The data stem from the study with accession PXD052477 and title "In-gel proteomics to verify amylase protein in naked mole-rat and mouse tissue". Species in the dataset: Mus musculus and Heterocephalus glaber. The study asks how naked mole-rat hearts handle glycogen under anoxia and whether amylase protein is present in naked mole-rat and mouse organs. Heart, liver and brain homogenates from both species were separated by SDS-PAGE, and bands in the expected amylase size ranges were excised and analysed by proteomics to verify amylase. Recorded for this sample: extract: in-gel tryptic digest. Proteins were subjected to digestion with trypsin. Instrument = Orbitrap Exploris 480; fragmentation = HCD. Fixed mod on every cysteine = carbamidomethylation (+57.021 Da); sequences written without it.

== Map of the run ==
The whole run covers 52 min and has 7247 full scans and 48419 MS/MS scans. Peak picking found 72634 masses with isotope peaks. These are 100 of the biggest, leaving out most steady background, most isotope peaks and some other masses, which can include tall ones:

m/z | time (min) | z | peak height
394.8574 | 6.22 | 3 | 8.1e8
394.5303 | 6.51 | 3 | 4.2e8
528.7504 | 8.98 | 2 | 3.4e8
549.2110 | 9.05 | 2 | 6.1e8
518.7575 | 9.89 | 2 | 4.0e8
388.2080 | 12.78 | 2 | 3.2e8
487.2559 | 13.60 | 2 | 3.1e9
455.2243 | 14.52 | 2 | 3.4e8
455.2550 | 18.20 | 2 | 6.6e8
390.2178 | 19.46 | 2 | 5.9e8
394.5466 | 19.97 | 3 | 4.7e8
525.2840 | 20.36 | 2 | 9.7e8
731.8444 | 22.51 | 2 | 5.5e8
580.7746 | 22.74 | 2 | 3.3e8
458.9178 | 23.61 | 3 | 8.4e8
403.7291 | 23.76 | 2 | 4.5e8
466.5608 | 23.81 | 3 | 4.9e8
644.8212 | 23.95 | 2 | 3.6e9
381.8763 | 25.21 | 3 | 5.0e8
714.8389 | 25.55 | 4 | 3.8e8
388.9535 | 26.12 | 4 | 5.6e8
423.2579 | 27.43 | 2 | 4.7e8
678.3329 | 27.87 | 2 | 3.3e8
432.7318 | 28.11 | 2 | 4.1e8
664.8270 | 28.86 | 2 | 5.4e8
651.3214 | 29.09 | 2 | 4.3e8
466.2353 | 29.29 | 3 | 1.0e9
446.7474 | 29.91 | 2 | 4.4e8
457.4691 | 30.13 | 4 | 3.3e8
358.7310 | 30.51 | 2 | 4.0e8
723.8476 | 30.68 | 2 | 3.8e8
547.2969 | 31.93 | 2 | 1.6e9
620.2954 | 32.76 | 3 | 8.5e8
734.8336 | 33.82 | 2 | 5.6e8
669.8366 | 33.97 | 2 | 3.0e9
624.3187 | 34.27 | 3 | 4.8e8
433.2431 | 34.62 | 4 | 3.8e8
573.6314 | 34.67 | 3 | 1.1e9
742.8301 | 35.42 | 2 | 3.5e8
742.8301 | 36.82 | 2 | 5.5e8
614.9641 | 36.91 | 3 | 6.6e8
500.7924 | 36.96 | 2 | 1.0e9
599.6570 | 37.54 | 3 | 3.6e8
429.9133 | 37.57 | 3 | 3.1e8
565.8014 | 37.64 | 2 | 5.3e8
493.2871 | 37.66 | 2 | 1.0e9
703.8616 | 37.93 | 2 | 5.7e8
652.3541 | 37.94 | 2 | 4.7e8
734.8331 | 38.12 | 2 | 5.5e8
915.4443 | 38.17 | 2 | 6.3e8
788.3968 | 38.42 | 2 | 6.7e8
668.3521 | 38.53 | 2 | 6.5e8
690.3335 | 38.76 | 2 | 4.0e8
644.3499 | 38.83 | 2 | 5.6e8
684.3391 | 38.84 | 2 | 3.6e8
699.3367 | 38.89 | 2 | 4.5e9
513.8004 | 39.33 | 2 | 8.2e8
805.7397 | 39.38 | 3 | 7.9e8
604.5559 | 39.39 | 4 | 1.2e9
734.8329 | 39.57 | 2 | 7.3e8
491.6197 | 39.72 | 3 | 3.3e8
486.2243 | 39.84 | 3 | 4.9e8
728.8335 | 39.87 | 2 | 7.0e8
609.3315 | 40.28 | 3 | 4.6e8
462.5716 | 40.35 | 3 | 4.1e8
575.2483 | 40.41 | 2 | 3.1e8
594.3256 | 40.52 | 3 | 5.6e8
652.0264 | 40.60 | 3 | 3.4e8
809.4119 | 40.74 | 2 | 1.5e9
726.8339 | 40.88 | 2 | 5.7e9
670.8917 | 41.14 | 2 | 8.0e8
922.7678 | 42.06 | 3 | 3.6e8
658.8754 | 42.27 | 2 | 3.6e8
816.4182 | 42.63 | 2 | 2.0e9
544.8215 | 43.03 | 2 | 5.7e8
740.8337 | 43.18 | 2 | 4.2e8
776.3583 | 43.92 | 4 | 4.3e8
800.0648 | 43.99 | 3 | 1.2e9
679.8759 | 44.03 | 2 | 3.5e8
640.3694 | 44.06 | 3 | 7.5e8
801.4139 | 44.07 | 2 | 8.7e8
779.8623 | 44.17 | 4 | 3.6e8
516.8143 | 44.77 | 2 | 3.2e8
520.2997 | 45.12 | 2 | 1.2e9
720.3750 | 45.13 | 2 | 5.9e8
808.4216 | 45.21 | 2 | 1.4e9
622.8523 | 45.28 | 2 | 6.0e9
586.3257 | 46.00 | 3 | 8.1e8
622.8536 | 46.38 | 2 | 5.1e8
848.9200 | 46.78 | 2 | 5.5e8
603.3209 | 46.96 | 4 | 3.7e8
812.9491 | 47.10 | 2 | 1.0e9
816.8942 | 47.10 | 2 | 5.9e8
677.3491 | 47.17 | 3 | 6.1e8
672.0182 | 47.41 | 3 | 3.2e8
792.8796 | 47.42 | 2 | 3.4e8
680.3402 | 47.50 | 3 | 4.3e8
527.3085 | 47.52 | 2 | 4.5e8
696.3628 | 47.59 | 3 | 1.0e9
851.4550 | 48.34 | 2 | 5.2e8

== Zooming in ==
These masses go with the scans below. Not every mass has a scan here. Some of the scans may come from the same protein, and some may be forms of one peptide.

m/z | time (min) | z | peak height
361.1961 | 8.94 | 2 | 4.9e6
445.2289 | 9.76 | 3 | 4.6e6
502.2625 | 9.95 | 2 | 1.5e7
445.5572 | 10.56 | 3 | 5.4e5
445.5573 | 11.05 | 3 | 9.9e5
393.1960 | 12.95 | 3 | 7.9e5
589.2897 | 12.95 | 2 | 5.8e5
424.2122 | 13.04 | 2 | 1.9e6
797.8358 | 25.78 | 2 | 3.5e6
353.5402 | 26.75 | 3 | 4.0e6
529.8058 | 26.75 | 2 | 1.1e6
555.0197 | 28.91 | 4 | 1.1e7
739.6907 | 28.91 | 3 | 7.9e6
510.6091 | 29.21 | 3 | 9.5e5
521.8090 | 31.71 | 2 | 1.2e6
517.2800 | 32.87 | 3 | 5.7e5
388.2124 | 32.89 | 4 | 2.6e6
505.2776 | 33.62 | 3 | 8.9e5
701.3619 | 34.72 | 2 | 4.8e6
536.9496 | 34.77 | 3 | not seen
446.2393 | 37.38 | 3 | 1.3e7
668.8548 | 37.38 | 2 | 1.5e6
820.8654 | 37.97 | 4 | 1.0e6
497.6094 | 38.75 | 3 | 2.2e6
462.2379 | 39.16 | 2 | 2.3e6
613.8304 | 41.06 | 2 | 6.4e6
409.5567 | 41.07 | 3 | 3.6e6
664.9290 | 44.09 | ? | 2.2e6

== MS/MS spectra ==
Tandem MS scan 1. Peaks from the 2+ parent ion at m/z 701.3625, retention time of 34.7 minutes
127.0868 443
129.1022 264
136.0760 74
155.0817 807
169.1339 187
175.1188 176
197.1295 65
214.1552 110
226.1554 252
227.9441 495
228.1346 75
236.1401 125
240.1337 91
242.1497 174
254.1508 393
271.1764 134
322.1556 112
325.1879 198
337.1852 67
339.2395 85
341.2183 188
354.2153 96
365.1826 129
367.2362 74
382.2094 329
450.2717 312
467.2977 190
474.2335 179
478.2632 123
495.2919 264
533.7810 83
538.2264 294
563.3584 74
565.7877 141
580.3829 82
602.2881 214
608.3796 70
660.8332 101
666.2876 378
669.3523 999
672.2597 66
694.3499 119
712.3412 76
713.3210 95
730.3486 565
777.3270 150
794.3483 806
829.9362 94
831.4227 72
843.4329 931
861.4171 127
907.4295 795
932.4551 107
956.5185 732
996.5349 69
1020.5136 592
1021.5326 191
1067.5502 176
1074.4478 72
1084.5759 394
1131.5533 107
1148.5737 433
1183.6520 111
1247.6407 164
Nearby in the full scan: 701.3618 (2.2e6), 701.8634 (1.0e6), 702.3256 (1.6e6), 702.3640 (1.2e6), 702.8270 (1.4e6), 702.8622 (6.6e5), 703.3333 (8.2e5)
Fragment assignments: 843.43: y7-CH4SO | 155.08: b2 | 794.35: y6 | 907.43: y7 | 956.52: y8-CH4SO | 1020.51: y8 | 730.35: y6-CH4SO | 127.09: a2 | 1148.57: y9 | 1084.58: y9-CH4SO | 254.15: b3 | 666.29: y5 | 382.21: b4 | 538.23: y4 | 495.29: b5 | 226.16: a3 | 602.29: y5-CH4SO | 325.19: internal-PVQ | 467.30: a5 | 341.22: internal-VQL | 169.13: internal-PV-CO | 474.23: y4-CH4SO | 175.12: y1 | 242.15: internal-QL | 1247.64: y10 | 777.33: y6-NH3 | 565.79: y9-H2O^2 | 365.18: b4-NH3 | 236.14: b3-H2O | 478.26: b5-NH3 | 322.16: y2 | 214.16: internal-QL-CO | 1131.55: y9-NH3 | 354.22: a4 | 580.38: a6 | 228.13: internal-VQ | 608.38: b6 | 197.13: internal-PV
Suggested sequence: GPVQLIQQSEM(+15.99)R, high
Protein: BTB/POZ domain-containing protein KCTD16 (Kctd16, Q5DTY9, Mus musculus)

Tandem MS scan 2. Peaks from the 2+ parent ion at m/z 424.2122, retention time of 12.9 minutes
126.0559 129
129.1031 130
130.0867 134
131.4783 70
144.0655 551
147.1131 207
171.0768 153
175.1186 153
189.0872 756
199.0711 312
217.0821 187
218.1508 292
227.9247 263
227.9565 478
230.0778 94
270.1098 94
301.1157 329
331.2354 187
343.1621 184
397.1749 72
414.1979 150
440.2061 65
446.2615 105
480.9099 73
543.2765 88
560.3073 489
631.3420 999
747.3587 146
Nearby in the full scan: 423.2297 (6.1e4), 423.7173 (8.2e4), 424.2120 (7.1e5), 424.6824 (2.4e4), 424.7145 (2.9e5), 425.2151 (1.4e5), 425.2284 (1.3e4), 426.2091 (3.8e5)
Fragment assignments: 631.34: y6 | 189.09: a2 | 560.31: y5 | 301.12: internal-AND | 199.07: b2-H2O | 218.15: y2 | 147.11: y1 | 331.24: y3 | 217.08: b2 | 343.16: internal-NDL | 414.20: internal-ANDL | 130.09: y1-NH3 | 129.10: y1-H2O | 446.26: y4 | 270.11: b3-H2O | 230.08: internal-ND | 543.28: y5-NH3
Suggested sequence: DTANDLAK, high
Protein: BTB/POZ domain-containing protein KCTD16 (Kctd16, Q5DTY9, Mus musculus)

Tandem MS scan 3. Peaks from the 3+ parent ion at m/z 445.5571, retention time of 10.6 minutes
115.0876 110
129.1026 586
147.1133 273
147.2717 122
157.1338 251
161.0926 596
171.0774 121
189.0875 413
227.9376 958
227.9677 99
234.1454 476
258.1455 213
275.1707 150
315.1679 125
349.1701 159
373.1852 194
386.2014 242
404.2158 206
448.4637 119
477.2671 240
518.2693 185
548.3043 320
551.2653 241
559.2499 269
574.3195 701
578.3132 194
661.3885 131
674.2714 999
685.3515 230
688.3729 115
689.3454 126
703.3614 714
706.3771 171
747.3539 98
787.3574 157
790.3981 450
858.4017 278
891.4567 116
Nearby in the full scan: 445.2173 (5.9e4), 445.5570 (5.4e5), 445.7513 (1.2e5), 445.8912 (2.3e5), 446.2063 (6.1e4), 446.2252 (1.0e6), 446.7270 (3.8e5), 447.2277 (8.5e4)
Fragment assignments: 674.27: b6 | 129.10: y1-H2O | 234.15: y2 | 548.30: y5 | 858.40: b8 | 147.11: y1 | 559.25: b5 | 551.27: b10^2 | 477.27: y4 | 373.19: b3 | 349.17: y3 | 787.36: b7 | 661.39: y6 | 315.17: internal-AKD | 891.46: y8
Suggested sequence: RDTAN(+0.98)DLAKDSK, high
Protein: BTB/POZ domain-containing protein KCTD16 (Kctd16, Q5DTY9, Mus musculus)

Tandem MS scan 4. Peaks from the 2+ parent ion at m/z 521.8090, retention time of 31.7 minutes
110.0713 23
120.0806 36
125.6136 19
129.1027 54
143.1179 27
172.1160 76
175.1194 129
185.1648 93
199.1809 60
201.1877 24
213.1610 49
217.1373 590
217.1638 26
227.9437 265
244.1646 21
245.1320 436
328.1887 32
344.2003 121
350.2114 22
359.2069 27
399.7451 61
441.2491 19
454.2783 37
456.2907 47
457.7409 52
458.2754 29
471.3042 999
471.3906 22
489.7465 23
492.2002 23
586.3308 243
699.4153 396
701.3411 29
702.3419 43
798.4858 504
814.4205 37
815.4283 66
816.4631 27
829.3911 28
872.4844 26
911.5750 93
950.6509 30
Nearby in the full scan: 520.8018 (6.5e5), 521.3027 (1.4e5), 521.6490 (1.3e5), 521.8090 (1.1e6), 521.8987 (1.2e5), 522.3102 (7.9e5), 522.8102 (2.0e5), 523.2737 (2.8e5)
Fragment assignments: 471.30: y4 | 217.14: a2 | 798.49: y7 | 245.13: b2 | 699.42: y6 | 586.33: y5 | 175.12: y1 | 344.20: b3 | 911.58: y8 | 185.16: internal-LV-CO | 399.75: y7^2 | 213.16: internal-LV | 456.29: y8^2 | 454.28: y4-NH3 | 328.19: internal-VID | 350.21: y6^2
Suggested sequence: MLVIDPAKR, high
Protein: Stress-activated protein kinase JNK (Mapk10, G5C950, Heterocephalus glaber)

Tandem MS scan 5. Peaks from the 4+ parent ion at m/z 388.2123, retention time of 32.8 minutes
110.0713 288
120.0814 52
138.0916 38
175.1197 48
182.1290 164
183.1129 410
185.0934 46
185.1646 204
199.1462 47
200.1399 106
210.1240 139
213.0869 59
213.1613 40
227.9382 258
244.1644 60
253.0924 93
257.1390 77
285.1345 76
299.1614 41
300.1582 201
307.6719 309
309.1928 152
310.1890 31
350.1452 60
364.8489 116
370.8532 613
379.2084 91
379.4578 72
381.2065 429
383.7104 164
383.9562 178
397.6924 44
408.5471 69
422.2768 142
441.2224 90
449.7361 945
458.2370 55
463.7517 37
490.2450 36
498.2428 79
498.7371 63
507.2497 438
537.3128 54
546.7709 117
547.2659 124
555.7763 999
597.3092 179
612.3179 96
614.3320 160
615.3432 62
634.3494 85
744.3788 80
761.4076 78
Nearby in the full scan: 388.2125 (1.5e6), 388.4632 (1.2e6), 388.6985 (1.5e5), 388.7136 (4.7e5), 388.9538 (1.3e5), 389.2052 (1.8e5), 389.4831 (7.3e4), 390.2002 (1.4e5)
Fragment assignments: 555.78: y9^2 | 449.74: y7^2 | 370.85: y9^3 | 507.25: y8^2 | 381.21: y6^2 | 307.67: y5^2 | 110.07: imm. H | 185.16: internal-VL-CO | 300.16: y7^3 | 597.31: y5-NH3 | 383.96: parent-NH3^4 | 383.71: parent-H2O^4 | 614.33: y5 | 309.19: b3-H2O | 422.28: b4-H2O | 210.12: b2-H2O | 547.27: y9-NH3^2 | 546.77: y9-H2O^2 | 200.14: a2 | 612.32: y10^2 | 253.09: internal-DH | 441.22: y7-NH3^2 | 744.38: y6-NH3 | 498.24: y8-H2O^2 | 761.41: y6 | 257.14: internal-HF-CO | 285.13: internal-HF | 408.55: y10^3 | 498.74: y8-NH3^2 | 350.15: internal-PDH | 213.09: internal-PD | 120.08: imm. F | 175.12: y1 | 199.15: internal-VV | 185.09: internal-PD-CO | 299.16: y5-NH3^2 | 213.16: internal-VL
Suggested sequence: QVVLPDHFPERGR, high
Protein: BTB/POZ domain-containing protein KCTD16 (Kctd16, Q5DTY9, Mus musculus)

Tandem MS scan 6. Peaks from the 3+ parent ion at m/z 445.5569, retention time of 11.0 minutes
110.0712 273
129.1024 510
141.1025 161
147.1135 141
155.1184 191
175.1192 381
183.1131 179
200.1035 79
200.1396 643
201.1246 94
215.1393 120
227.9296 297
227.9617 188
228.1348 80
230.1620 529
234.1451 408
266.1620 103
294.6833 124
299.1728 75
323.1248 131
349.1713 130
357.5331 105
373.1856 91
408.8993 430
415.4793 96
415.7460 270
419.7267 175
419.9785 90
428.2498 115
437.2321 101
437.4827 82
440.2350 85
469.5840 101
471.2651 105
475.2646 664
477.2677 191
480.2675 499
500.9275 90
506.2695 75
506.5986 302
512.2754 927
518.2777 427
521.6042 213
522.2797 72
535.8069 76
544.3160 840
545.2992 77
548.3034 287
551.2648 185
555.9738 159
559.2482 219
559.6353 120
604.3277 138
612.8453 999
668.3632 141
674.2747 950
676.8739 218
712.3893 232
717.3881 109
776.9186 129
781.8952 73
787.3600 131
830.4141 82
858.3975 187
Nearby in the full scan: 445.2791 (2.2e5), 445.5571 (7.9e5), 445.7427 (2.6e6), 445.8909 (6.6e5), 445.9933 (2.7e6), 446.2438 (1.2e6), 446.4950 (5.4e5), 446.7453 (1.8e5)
Same precursor as scan 3 and at about the same time. Shared peaks include that scan's b7, b8, b10^2, y1, y2, y3, y4 and y5.
Fragment assignments: 674.27: b6 | 129.10: y1-H2O | 234.15: y2 | 548.30: y5 | 559.25: b5 | 477.27: y4 | 858.40: b8 | 551.26: b10^2 | 147.11: y1 | 787.36: b7 | 349.17: y3 | 373.19: b3
Suggested sequence: RDTAN(+0.98)DLAKDSK, high
Protein: BTB/POZ domain-containing protein KCTD16 (Kctd16, Q5DTY9, Mus musculus)

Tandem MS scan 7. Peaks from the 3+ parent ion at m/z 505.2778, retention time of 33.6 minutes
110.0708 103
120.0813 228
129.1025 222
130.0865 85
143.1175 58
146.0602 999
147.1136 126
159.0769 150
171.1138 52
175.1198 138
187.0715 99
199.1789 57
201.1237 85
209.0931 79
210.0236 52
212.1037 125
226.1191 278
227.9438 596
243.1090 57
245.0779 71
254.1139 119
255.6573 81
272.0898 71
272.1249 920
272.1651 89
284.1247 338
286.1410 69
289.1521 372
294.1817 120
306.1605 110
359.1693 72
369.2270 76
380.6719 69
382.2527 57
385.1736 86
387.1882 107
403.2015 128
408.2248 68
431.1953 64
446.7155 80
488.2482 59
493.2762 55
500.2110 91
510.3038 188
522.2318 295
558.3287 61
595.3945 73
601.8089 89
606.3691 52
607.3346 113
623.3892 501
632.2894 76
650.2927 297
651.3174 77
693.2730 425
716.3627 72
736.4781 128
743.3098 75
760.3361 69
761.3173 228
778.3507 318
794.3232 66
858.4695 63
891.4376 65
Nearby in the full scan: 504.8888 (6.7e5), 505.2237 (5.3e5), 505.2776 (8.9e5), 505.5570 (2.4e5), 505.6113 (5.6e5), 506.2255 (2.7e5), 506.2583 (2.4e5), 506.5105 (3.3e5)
Fragment assignments: 623.39: b6 | 778.35: y6 | 650.29: y5 | 522.23: y4 | 761.32: y6-NH3 | 510.30: b5 | 175.12: y1 | 736.48: b7 | 306.16: y2 | 255.66: b5^2 | 632.29: y5-H2O | 595.39: a6 | 760.34: y6-H2O | 380.67: y6-H2O^2 | 891.44: y7 | 493.28: b5-NH3 | 606.37: b6-NH3
Suggested sequence: KGPVQLIQQSEMR, high
Protein: BTB/POZ domain-containing protein KCTD16 (Kctd16, Q5DTY9, Mus musculus)

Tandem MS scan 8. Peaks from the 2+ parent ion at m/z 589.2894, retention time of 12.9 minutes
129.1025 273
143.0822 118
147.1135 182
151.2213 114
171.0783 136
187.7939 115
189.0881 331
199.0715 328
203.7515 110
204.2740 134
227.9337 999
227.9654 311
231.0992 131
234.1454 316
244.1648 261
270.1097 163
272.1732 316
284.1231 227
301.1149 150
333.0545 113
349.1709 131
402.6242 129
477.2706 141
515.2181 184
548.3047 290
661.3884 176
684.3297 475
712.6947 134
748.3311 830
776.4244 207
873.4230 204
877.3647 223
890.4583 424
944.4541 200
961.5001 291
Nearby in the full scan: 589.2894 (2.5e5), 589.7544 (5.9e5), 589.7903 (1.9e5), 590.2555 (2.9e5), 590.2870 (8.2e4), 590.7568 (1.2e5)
Relative to scan 2, the neutral mass is about 330.15 Da heavier. Shared peaks include that scan's y1. Shifted by that mass: scan 2's y2 to 548.30 (y5 here), y3 to 661.39 (y6 here), y4 to 776.42 (y7 here), y5 to 890.46 (y8 here), y6 to 961.50 (y9 here).
Fragment assignments: 890.46: y8 | 189.09: a2 | 199.07: b2-H2O | 234.15: y2 | 961.50: y9 | 548.30: y5 | 129.10: y1-H2O | 776.42: y7 | 873.42: y8-NH3 | 147.11: y1 | 661.39: y6 | 270.11: b3-H2O | 301.11: internal-AND | 477.27: y4 | 349.17: y3
Suggested sequence: DTANDLAKDSK, high
Protein: BTB/POZ domain-containing protein KCTD16 (Kctd16, Q5DTY9, Mus musculus)

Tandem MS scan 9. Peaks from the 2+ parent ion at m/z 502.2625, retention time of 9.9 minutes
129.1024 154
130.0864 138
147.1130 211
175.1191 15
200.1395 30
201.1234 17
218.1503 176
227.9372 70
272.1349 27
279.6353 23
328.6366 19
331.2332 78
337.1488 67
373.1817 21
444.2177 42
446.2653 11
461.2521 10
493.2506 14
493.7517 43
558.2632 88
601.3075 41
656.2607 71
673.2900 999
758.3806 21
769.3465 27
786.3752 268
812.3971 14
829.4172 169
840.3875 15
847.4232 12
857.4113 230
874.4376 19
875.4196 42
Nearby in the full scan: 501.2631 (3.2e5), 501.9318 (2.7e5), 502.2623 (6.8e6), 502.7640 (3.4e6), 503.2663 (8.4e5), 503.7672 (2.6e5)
Against scan 2, this peptide measures about 156.10 Da heavier. Shared peaks include scan 2's y1, y2, y3 and y4. Moved by the same mass: that scan's b2 to 373.18 (b3 here).
Fragment assignments: 673.29: b6 | 786.38: b7 | 857.41: b8 | 147.11: y1 | 218.15: y2 | 829.42: a8 | 129.10: y1-H2O | 130.09: y1-NH3 | 558.26: b5 | 331.23: y3 | 656.26: b6-NH3 | 337.15: b6^2 | 493.75: parent-NH3^2 | 444.22: b4 | 200.14: y2-H2O | 272.13: b2 | 769.35: b7-NH3 | 279.64: b5^2 | 373.18: b3 | 758.38: a7 | 328.64: b6-NH3^2 | 201.12: y2-NH3 | 840.39: b8-NH3 | 847.42: y8 | 446.27: y4
Suggested sequence: RDTANDLAK, high
Protein: BTB/POZ domain-containing protein KCTD16 (Kctd16, Q5DTY9, Mus musculus)

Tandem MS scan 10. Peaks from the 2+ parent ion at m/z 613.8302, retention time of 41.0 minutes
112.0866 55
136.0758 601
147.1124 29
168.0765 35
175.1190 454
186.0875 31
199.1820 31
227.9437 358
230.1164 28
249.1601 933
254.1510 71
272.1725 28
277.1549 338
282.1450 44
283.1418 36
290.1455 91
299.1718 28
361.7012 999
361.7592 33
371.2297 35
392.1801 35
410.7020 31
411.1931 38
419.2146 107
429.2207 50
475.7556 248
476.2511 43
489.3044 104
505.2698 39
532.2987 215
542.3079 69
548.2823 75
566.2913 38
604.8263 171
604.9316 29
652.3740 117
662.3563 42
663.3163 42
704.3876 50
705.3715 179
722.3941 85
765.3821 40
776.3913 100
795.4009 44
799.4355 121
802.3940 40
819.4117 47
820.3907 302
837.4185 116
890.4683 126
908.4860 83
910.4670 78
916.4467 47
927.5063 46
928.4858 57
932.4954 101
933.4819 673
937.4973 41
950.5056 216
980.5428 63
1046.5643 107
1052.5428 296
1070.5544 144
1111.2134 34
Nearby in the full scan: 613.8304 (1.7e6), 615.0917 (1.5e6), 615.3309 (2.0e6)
Fragment assignments: 361.70: y5^2 | 249.16: a2 | 933.48: y7-NH3 | 136.08: imm. Y | 175.12: y1 | 277.15: b2 | 820.39: y6-NH3 | 1052.54: b8 | 475.76: y7^2 | 950.51: y7 | 532.30: y8^2 | 705.37: y5-NH3 | 604.83: parent-H2O^2 | 837.42: y6 | 1046.56: y8-NH3 | 419.21: y6^2 | 932.50: y7-H2O | 290.15: y2 | 722.39: y5 | 548.28: internal-DYLR | 542.31: y4-NH3 | 112.09: imm. R-NH3 | 704.39: y5-H2O | 429.22: y3-NH3 | 819.41: y6-H2O | 505.27: b4 | 392.18: internal-LDY | 410.70: y6-NH3^2
Suggested sequence: YILDYLRDR, high
Protein: BTB/POZ domain-containing protein KCTD16 (Kctd16, Q5DTY9, Mus musculus)

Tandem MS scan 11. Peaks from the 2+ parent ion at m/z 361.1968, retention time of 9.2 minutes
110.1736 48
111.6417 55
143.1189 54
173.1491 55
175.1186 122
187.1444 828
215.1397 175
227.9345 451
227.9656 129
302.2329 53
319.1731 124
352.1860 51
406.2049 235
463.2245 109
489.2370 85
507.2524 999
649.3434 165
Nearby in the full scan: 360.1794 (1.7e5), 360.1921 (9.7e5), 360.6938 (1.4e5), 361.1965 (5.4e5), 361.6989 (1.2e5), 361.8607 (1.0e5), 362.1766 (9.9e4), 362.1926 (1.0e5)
Fragment assignments: 507.25: y5 | 187.14: a2 | 406.20: y4 | 215.14: b2 | 319.17: y3 | 175.12: y1 | 489.24: y5-H2O
Suggested sequence: TLTSGSR, fairly high
Protein: BTB/POZ domain-containing protein KCTD16 (Kctd16, Q5DTY9, Mus musculus)

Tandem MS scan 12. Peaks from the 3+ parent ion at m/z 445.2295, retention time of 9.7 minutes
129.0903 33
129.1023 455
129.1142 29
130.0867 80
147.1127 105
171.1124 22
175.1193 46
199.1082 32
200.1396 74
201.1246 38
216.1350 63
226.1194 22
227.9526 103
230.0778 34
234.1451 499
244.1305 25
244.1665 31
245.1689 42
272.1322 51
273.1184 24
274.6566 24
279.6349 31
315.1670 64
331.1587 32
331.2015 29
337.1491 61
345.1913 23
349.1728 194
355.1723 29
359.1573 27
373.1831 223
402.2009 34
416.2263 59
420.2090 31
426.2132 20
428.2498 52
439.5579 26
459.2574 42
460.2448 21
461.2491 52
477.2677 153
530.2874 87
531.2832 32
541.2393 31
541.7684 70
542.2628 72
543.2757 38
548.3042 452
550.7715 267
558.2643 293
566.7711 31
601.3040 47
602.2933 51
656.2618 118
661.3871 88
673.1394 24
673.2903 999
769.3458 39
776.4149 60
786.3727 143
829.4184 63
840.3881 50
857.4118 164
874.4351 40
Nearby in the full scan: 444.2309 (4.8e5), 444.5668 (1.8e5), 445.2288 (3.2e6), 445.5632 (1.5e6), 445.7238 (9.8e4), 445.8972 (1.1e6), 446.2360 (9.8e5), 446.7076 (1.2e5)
Relative to scan 6, the neutral mass is about 0.98 Da lighter. The peaks in common include that scan's b3, y1, y2, y3, y4 and y5. Moved by the same mass, divided by the ion's charge: scan 6's b5 to 558.26, b6 to 673.29, b7 to 786.37, b8 to 857.41, b10^2 to 550.77.
Fragment assignments: 673.29: b6 | 234.15: y2 | 129.10: y1-H2O | 548.30: y5 | 558.26: b5 | 550.77: b10^2 | 373.18: b3 | 349.17: y3 | 857.41: b8 | 477.27: y4 | 786.37: b7 | 656.26: b6-NH3 | 147.11: y1 | 661.39: y6 | 130.09: y1-NH3 | 200.14: internal-AK | 542.26: b10-NH3^2 | 541.77: b10-H2O^2 | 315.17: internal-AKD | 216.14: y2-H2O | 829.42: a8 | 337.15: b6^2 | 776.41: y7 | 428.25: internal-DLAK | 272.13: b2 | 840.39: b8-NH3 | 459.26: y4-H2O | 769.35: b7-NH3 | 230.08: internal-ND | 402.20: internal-AKDS | 531.28: y5-NH3 | 331.16: y3-H2O | 420.21: b8-H2O^2 | 541.24: b5-NH3 | 279.63: b5^2 | 355.17: b3-H2O | 129.11: a1 | 331.20: y6^2 | 439.56: parent-NH3^3 | 244.13: internal-KD | 274.66: y5^2 | 345.19: a3 | 460.24: y4-NH3 | 426.21: b4-H2O
Suggested sequence: RDTANDLAKDSK, high
Protein: BTB/POZ domain-containing protein KCTD16 (Kctd16, Q5DTY9, Mus musculus)

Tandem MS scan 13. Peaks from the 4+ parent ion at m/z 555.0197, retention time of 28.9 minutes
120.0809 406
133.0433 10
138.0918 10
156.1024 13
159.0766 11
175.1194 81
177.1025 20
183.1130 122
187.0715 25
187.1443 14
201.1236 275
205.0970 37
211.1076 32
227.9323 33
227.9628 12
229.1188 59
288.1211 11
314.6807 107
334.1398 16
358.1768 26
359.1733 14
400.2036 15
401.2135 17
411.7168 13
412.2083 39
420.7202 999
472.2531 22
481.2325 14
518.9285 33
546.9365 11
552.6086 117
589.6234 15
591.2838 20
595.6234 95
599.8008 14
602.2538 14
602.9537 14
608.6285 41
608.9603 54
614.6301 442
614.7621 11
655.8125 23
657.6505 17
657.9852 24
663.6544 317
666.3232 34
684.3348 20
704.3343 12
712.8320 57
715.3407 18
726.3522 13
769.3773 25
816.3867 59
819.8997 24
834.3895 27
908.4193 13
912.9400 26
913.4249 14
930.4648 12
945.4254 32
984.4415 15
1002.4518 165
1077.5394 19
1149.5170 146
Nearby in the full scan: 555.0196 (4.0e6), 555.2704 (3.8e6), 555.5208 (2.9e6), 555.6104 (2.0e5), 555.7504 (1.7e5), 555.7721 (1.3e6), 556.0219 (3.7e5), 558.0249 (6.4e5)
Fragment assignments: 420.72: y7^2 | 614.63: y16^3 | 120.08: imm. F | 663.65: y17^3 | 201.12: a2 | 1002.45: b9-NH3 | 552.61: y14^3 | 314.68: y5^2 | 595.62: y15^3 | 175.12: y1 | 229.12: b2 | 712.83: y12-NH3^2 | 412.21: y7-NH3^2 | 205.10: internal-FG | 666.32: internal-PDRAPE | 518.93: y13^3 | 211.11: b2-H2O | 358.18: b3-H2O | 769.38: y13-NH3^2 | 187.07: internal-GE | 819.90: y14-NH3^2 | 655.81: y11-NH3^2 | 472.25: y4 | 591.28: y10-NH3^2 | 177.10: internal-FG-CO | 401.21: y3 | 334.14: internal-FGE | 400.20: y10^3 | 599.80: y10^2 | 481.23: y12^3 | 726.35: y6-NH3 | 411.72: y7-H2O^2 | 288.12: internal-GET | 159.08: internal-GE-CO
Suggested sequence: EVFGETLNESRDPDRAPER, high
Protein: BTB/POZ domain-containing protein KCTD16 (Kctd16, Q5DTY9, Mus musculus)

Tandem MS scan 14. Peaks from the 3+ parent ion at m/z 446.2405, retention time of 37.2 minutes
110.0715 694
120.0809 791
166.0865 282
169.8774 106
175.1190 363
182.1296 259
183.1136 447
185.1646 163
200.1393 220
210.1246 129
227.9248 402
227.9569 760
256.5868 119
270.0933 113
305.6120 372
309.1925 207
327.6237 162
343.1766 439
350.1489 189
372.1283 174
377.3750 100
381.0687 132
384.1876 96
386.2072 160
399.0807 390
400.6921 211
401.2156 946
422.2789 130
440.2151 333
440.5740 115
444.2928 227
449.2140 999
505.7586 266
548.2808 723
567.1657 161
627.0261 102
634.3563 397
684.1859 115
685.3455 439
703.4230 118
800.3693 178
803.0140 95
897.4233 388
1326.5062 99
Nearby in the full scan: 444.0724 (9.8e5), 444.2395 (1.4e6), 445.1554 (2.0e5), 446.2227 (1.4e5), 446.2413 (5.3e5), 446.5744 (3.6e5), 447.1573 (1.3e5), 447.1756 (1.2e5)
Compared with scan 5, this peptide measures about 213.12 Da lighter. Recurring here: scan 5's y1. Shifted by that mass, divided by the ion's charge: scan 5's y5 to 401.22 (y3 here), y6 to 548.28 (y4 here), y7^2 to 343.18 (y5^2 here), y8^2 to 400.69 (y6^2 here), y9^2 to 449.21 (y7^2 here).
Fragment assignments: 449.21: y7^2 | 401.22: y3 | 120.08: imm. F | 548.28: y4 | 110.07: imm. H | 343.18: y5^2 | 685.35: y5 | 634.36: b6-H2O | 897.42: y7 | 175.12: y1 | 440.22: y7-H2O^2 | 505.76: y8^2 | 200.14: a2 | 400.69: y6^2 | 309.19: b3-H2O | 350.15: internal-PDH | 800.37: y6 | 386.21: b7-H2O^2 | 422.28: b4-H2O | 210.12: b2-H2O | 384.19: y3-NH3
Suggested sequence: QVVLPDHFPER, high
Protein: BTB/POZ domain-containing protein KCTD16 (Kctd16, Q5DTY9, Mus musculus)

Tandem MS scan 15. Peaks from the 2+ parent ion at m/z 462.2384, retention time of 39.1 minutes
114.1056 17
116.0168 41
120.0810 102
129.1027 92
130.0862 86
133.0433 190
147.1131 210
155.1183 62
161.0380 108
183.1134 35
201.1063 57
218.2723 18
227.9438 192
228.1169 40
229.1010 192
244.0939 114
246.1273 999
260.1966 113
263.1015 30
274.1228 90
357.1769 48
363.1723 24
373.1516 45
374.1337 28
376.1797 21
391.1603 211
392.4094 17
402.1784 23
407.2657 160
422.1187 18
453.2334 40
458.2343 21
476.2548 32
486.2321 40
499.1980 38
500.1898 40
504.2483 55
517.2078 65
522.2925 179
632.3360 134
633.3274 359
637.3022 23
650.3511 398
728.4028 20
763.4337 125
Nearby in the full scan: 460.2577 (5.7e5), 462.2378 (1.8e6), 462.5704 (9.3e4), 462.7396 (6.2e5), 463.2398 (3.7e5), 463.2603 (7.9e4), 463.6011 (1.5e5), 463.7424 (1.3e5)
Fragment assignments: 246.13: a2 | 650.35: y5 | 633.33: y5-NH3 | 391.16: internal-QDF | 147.11: y1 | 133.04: a1 | 522.29: y4 | 407.27: y3 | 632.34: y5-H2O | 763.43: y6 | 244.09: internal-QD | 260.20: y2 | 120.08: imm. F | 129.10: y1-H2O | 274.12: b2 | 130.09: y1-NH3 | 517.21: b4 | 504.25: internal-IQDF | 357.18: internal-IQD | 453.23: parent-H2O^2 | 499.20: b4-H2O | 263.10: internal-DF | 402.18: b3
Suggested sequence: CIQDFLK, high
Protein: BTB/POZ domain-containing protein KCTD16 (Kctd16, Q5DTY9, Mus musculus)

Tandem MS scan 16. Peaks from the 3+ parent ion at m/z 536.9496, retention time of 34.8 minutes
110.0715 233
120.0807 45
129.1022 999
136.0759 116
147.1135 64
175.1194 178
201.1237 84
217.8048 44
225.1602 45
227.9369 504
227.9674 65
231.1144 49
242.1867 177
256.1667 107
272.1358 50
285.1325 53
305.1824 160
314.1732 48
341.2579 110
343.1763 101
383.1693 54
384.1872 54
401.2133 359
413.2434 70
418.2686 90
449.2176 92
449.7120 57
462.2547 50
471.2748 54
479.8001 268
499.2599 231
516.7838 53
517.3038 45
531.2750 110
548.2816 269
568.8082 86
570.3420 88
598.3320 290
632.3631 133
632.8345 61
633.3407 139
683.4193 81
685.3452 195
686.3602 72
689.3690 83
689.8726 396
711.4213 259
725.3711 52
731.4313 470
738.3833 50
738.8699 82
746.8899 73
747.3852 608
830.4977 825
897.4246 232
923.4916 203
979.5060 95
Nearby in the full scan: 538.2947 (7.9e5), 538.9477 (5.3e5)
Fragment assignments: 747.39: y12^2 isotope | 401.21: y3 | 598.33: b5 | 548.28: y4 | 711.42: b6 | 110.07: imm. H | 897.42: y7 | 499.26: b4 | 923.49: b8 | 685.35: y5 | 175.12: y1 | 343.18: y5^2 | 449.22: y7^2 | 683.42: a6 | 746.89: y12^2 | 384.19: y3-NH3 | 383.17: b3-NH3 | 738.38: y12-NH3^2 | 462.25: b8^2 | 272.14: b2 | 120.08: imm. F
Suggested sequence: DRQVVLPDHFPER via the M+1 peak, high
Protein: BTB/POZ domain-containing protein KCTD16 (Kctd16, Q5DTY9, Mus musculus)

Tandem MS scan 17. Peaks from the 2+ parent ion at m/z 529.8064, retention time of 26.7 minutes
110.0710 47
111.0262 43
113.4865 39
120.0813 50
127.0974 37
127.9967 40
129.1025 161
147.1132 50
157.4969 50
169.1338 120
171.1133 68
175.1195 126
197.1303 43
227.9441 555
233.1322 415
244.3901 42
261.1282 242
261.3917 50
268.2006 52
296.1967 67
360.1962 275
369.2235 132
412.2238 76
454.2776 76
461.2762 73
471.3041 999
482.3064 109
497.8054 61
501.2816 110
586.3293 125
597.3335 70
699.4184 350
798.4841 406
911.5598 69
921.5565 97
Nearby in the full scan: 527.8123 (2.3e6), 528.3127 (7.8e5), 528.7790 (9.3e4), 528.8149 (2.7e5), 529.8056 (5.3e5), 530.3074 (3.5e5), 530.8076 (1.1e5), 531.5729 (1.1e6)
Against scan 4, this peptide measures about 15.99 Da heavier. The peaks in common include scan 4's y1, y4, y5, y6, y7 and y8. Moved by the same mass: scan 4's b2 to 261.13, b3 to 360.20.
Fragment assignments: 471.30: y4 | 233.13: a2 | 798.48: y7 | 699.42: y6 | 360.20: b3 | 261.13: b2 | 175.12: y1 | 586.33: y5 | 454.28: y4-NH3 | 911.56: y8 | 296.20: b3-CH4SO | 497.81: parent-CH4SO^2 | 197.13: b2-CH4SO
Suggested sequence: M(+15.99)LVIDPAKR, high
Protein: Stress-activated protein kinase JNK (Mapk10, G5C950, Heterocephalus glaber)

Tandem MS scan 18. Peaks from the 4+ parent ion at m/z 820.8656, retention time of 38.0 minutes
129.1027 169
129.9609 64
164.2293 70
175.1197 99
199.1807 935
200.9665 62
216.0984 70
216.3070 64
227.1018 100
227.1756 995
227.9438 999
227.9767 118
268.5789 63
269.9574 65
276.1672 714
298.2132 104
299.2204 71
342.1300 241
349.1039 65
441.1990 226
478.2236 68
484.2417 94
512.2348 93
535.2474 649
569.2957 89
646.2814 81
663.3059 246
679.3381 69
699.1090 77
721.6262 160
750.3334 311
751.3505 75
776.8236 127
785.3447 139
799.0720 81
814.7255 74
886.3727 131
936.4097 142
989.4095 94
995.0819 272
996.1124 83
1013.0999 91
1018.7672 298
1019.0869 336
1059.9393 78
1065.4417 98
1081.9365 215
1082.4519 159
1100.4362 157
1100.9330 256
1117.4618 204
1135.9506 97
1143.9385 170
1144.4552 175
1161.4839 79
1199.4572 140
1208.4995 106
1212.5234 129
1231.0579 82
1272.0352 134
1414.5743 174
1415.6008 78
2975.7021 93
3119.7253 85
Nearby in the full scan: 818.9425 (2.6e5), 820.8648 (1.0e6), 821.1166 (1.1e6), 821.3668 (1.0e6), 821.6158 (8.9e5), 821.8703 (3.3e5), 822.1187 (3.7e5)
Fragment assignments: 227.18: b2 | 199.18: a2 | 276.17: y2 | 535.25: y5 | 750.33: y7 | 1018.77: y27^3 | 995.08: y26^3 | 1100.93: y19^2 isotope | 663.31: y6 | 342.13: internal-PED | 441.20: internal-PEDV | 1414.57: y13 | 1143.94: y20^2 | 1100.44: y19^2 | 936.41: y9 | 1199.46: y21-NH3^2 | 1272.04: y22^2 | 1212.52: y11 | 298.21: b3 | 227.10: internal-PE | 175.12: y1 | 1065.44: y10 | 569.30: internal-PEDVK | 646.28: y6-NH3 | 216.10: internal-QS | 478.22: y4
Suggested sequence: LLAPEDVKQSPDEFCHSDFEDASQGSDTR, high
Protein: BTB/POZ domain-containing protein KCTD16 (Kctd16, Q5DTY9, Mus musculus)

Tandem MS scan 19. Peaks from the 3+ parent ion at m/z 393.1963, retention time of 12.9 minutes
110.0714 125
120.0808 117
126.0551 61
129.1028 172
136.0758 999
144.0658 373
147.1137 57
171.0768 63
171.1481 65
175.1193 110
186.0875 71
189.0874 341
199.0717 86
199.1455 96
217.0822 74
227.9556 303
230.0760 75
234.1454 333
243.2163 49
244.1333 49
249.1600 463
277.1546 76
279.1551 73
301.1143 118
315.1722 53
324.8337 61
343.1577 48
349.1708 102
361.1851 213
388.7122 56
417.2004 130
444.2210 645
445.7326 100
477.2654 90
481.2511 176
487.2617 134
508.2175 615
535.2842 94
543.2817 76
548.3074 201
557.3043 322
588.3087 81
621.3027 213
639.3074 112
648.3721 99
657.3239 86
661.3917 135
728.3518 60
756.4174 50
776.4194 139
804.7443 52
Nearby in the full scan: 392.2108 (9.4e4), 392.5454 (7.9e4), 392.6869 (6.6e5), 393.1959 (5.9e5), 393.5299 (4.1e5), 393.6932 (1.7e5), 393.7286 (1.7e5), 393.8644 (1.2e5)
The same neutral mass as scan 8, at another charge and at about the same time. Shared peaks include scan 8's y1, y2, y3, y4, y5, y6 and y7.
Fragment assignments: 189.09: a2 | 234.15: y2 | 548.31: y5 | 481.25: y9^2 | 129.10: y1-H2O | 776.42: y7 | 661.39: y6 | 301.11: internal-AND | 349.17: y3 | 445.73: y8^2 | 477.27: y4 | 199.07: b2-H2O | 217.08: b2 | 147.11: y1 | 388.71: y7^2
Suggested sequence: DTANDLAKDSK, high
Protein: BTB/POZ domain-containing protein KCTD16 (Kctd16, Q5DTY9, Mus musculus)

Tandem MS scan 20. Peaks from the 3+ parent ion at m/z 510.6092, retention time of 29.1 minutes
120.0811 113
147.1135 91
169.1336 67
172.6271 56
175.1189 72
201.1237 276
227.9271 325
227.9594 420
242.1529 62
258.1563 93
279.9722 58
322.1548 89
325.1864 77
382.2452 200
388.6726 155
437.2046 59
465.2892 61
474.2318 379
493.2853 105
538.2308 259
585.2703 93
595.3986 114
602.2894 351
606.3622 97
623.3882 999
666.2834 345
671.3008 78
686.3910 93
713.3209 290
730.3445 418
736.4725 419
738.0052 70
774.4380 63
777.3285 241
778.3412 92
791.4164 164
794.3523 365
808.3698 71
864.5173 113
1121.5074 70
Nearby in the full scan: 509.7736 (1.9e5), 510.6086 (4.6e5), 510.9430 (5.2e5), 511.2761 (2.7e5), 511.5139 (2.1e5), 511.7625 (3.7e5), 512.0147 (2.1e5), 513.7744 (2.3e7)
Against scan 7, this peptide measures about 15.99 Da heavier. Recurring here: that scan's b6, b7 and y1. Moved by the same mass: scan 7's y2 to 322.15, y4 to 538.23, y5 to 666.28, y6 to 794.35.
Fragment assignments: 623.39: b6 | 736.47: b7 | 730.34: y6-CH4SO | 474.23: y4-CH4SO | 794.35: y6 | 602.29: y5-CH4SO | 666.28: y5 | 538.23: y4 | 777.33: y6-NH3 | 382.25: b4 | 388.67: y6-H2O^2 | 606.36: b6-NH3 | 258.16: y2-CH4SO | 322.15: y2 | 325.19: internal-PVQ | 175.12: y1
Suggested sequence: KGPVQLIQQSEM(+15.99)R, high
Protein: BTB/POZ domain-containing protein KCTD16 (Kctd16, Q5DTY9, Mus musculus)

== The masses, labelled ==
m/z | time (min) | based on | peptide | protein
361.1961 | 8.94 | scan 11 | TLTSGSR | Kctd16
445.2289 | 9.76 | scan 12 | RDTANDLAKDSK | Kctd16
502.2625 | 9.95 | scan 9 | RDTANDLAK | Kctd16
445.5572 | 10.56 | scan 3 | RDTAN(+0.98)DLAKDSK | Kctd16
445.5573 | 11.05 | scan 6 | RDTAN(+0.98)DLAKDSK | Kctd16
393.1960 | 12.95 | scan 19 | DTANDLAKDSK | Kctd16
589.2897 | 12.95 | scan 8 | DTANDLAKDSK | Kctd16
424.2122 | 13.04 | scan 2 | DTANDLAK | Kctd16
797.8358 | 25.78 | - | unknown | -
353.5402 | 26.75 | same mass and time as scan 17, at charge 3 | M(+15.99)LVIDPAKR | Mapk10
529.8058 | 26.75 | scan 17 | M(+15.99)LVIDPAKR | Mapk10
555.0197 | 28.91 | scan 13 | EVFGETLNESRDPDRAPER | Kctd16
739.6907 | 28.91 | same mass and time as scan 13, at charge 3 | EVFGETLNESRDPDRAPER | Kctd16
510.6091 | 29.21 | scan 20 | KGPVQLIQQSEM(+15.99)R | Kctd16
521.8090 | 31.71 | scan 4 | MLVIDPAKR | Mapk10
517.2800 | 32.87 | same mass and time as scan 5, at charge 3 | QVVLPDHFPERGR | Kctd16
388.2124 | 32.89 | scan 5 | QVVLPDHFPERGR | Kctd16
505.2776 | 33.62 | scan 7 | KGPVQLIQQSEMR | Kctd16
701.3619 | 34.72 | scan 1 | GPVQLIQQSEM(+15.99)R | Kctd16
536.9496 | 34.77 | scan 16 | DRQVVLPDHFPER via the M+1 peak | Kctd16
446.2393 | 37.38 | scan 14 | QVVLPDHFPER | Kctd16
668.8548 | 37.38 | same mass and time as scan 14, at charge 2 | QVVLPDHFPER | Kctd16
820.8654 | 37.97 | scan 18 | LLAPEDVKQSPDEFCHSDFEDASQGSDTR | Kctd16
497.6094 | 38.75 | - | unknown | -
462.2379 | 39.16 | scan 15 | CIQDFLK | Kctd16
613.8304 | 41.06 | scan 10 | YILDYLRDR | Kctd16
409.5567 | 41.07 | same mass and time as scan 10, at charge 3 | YILDYLRDR | Kctd16
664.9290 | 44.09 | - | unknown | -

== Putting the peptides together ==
- Scans 1, 2, 3, 5, 6, 7, 8, 9, 10, 11, 12, 13, 14, 15, 16, 18, 19 and 20: 14 peptides of BTB/POZ domain-containing protein KCTD16 (Kctd16, Q5DTY9, Mus musculus). These scans cover residues 59-70, 84-105, 121-149, 203-221, 347-359, 367-373 and 397-403 of its 427 residues.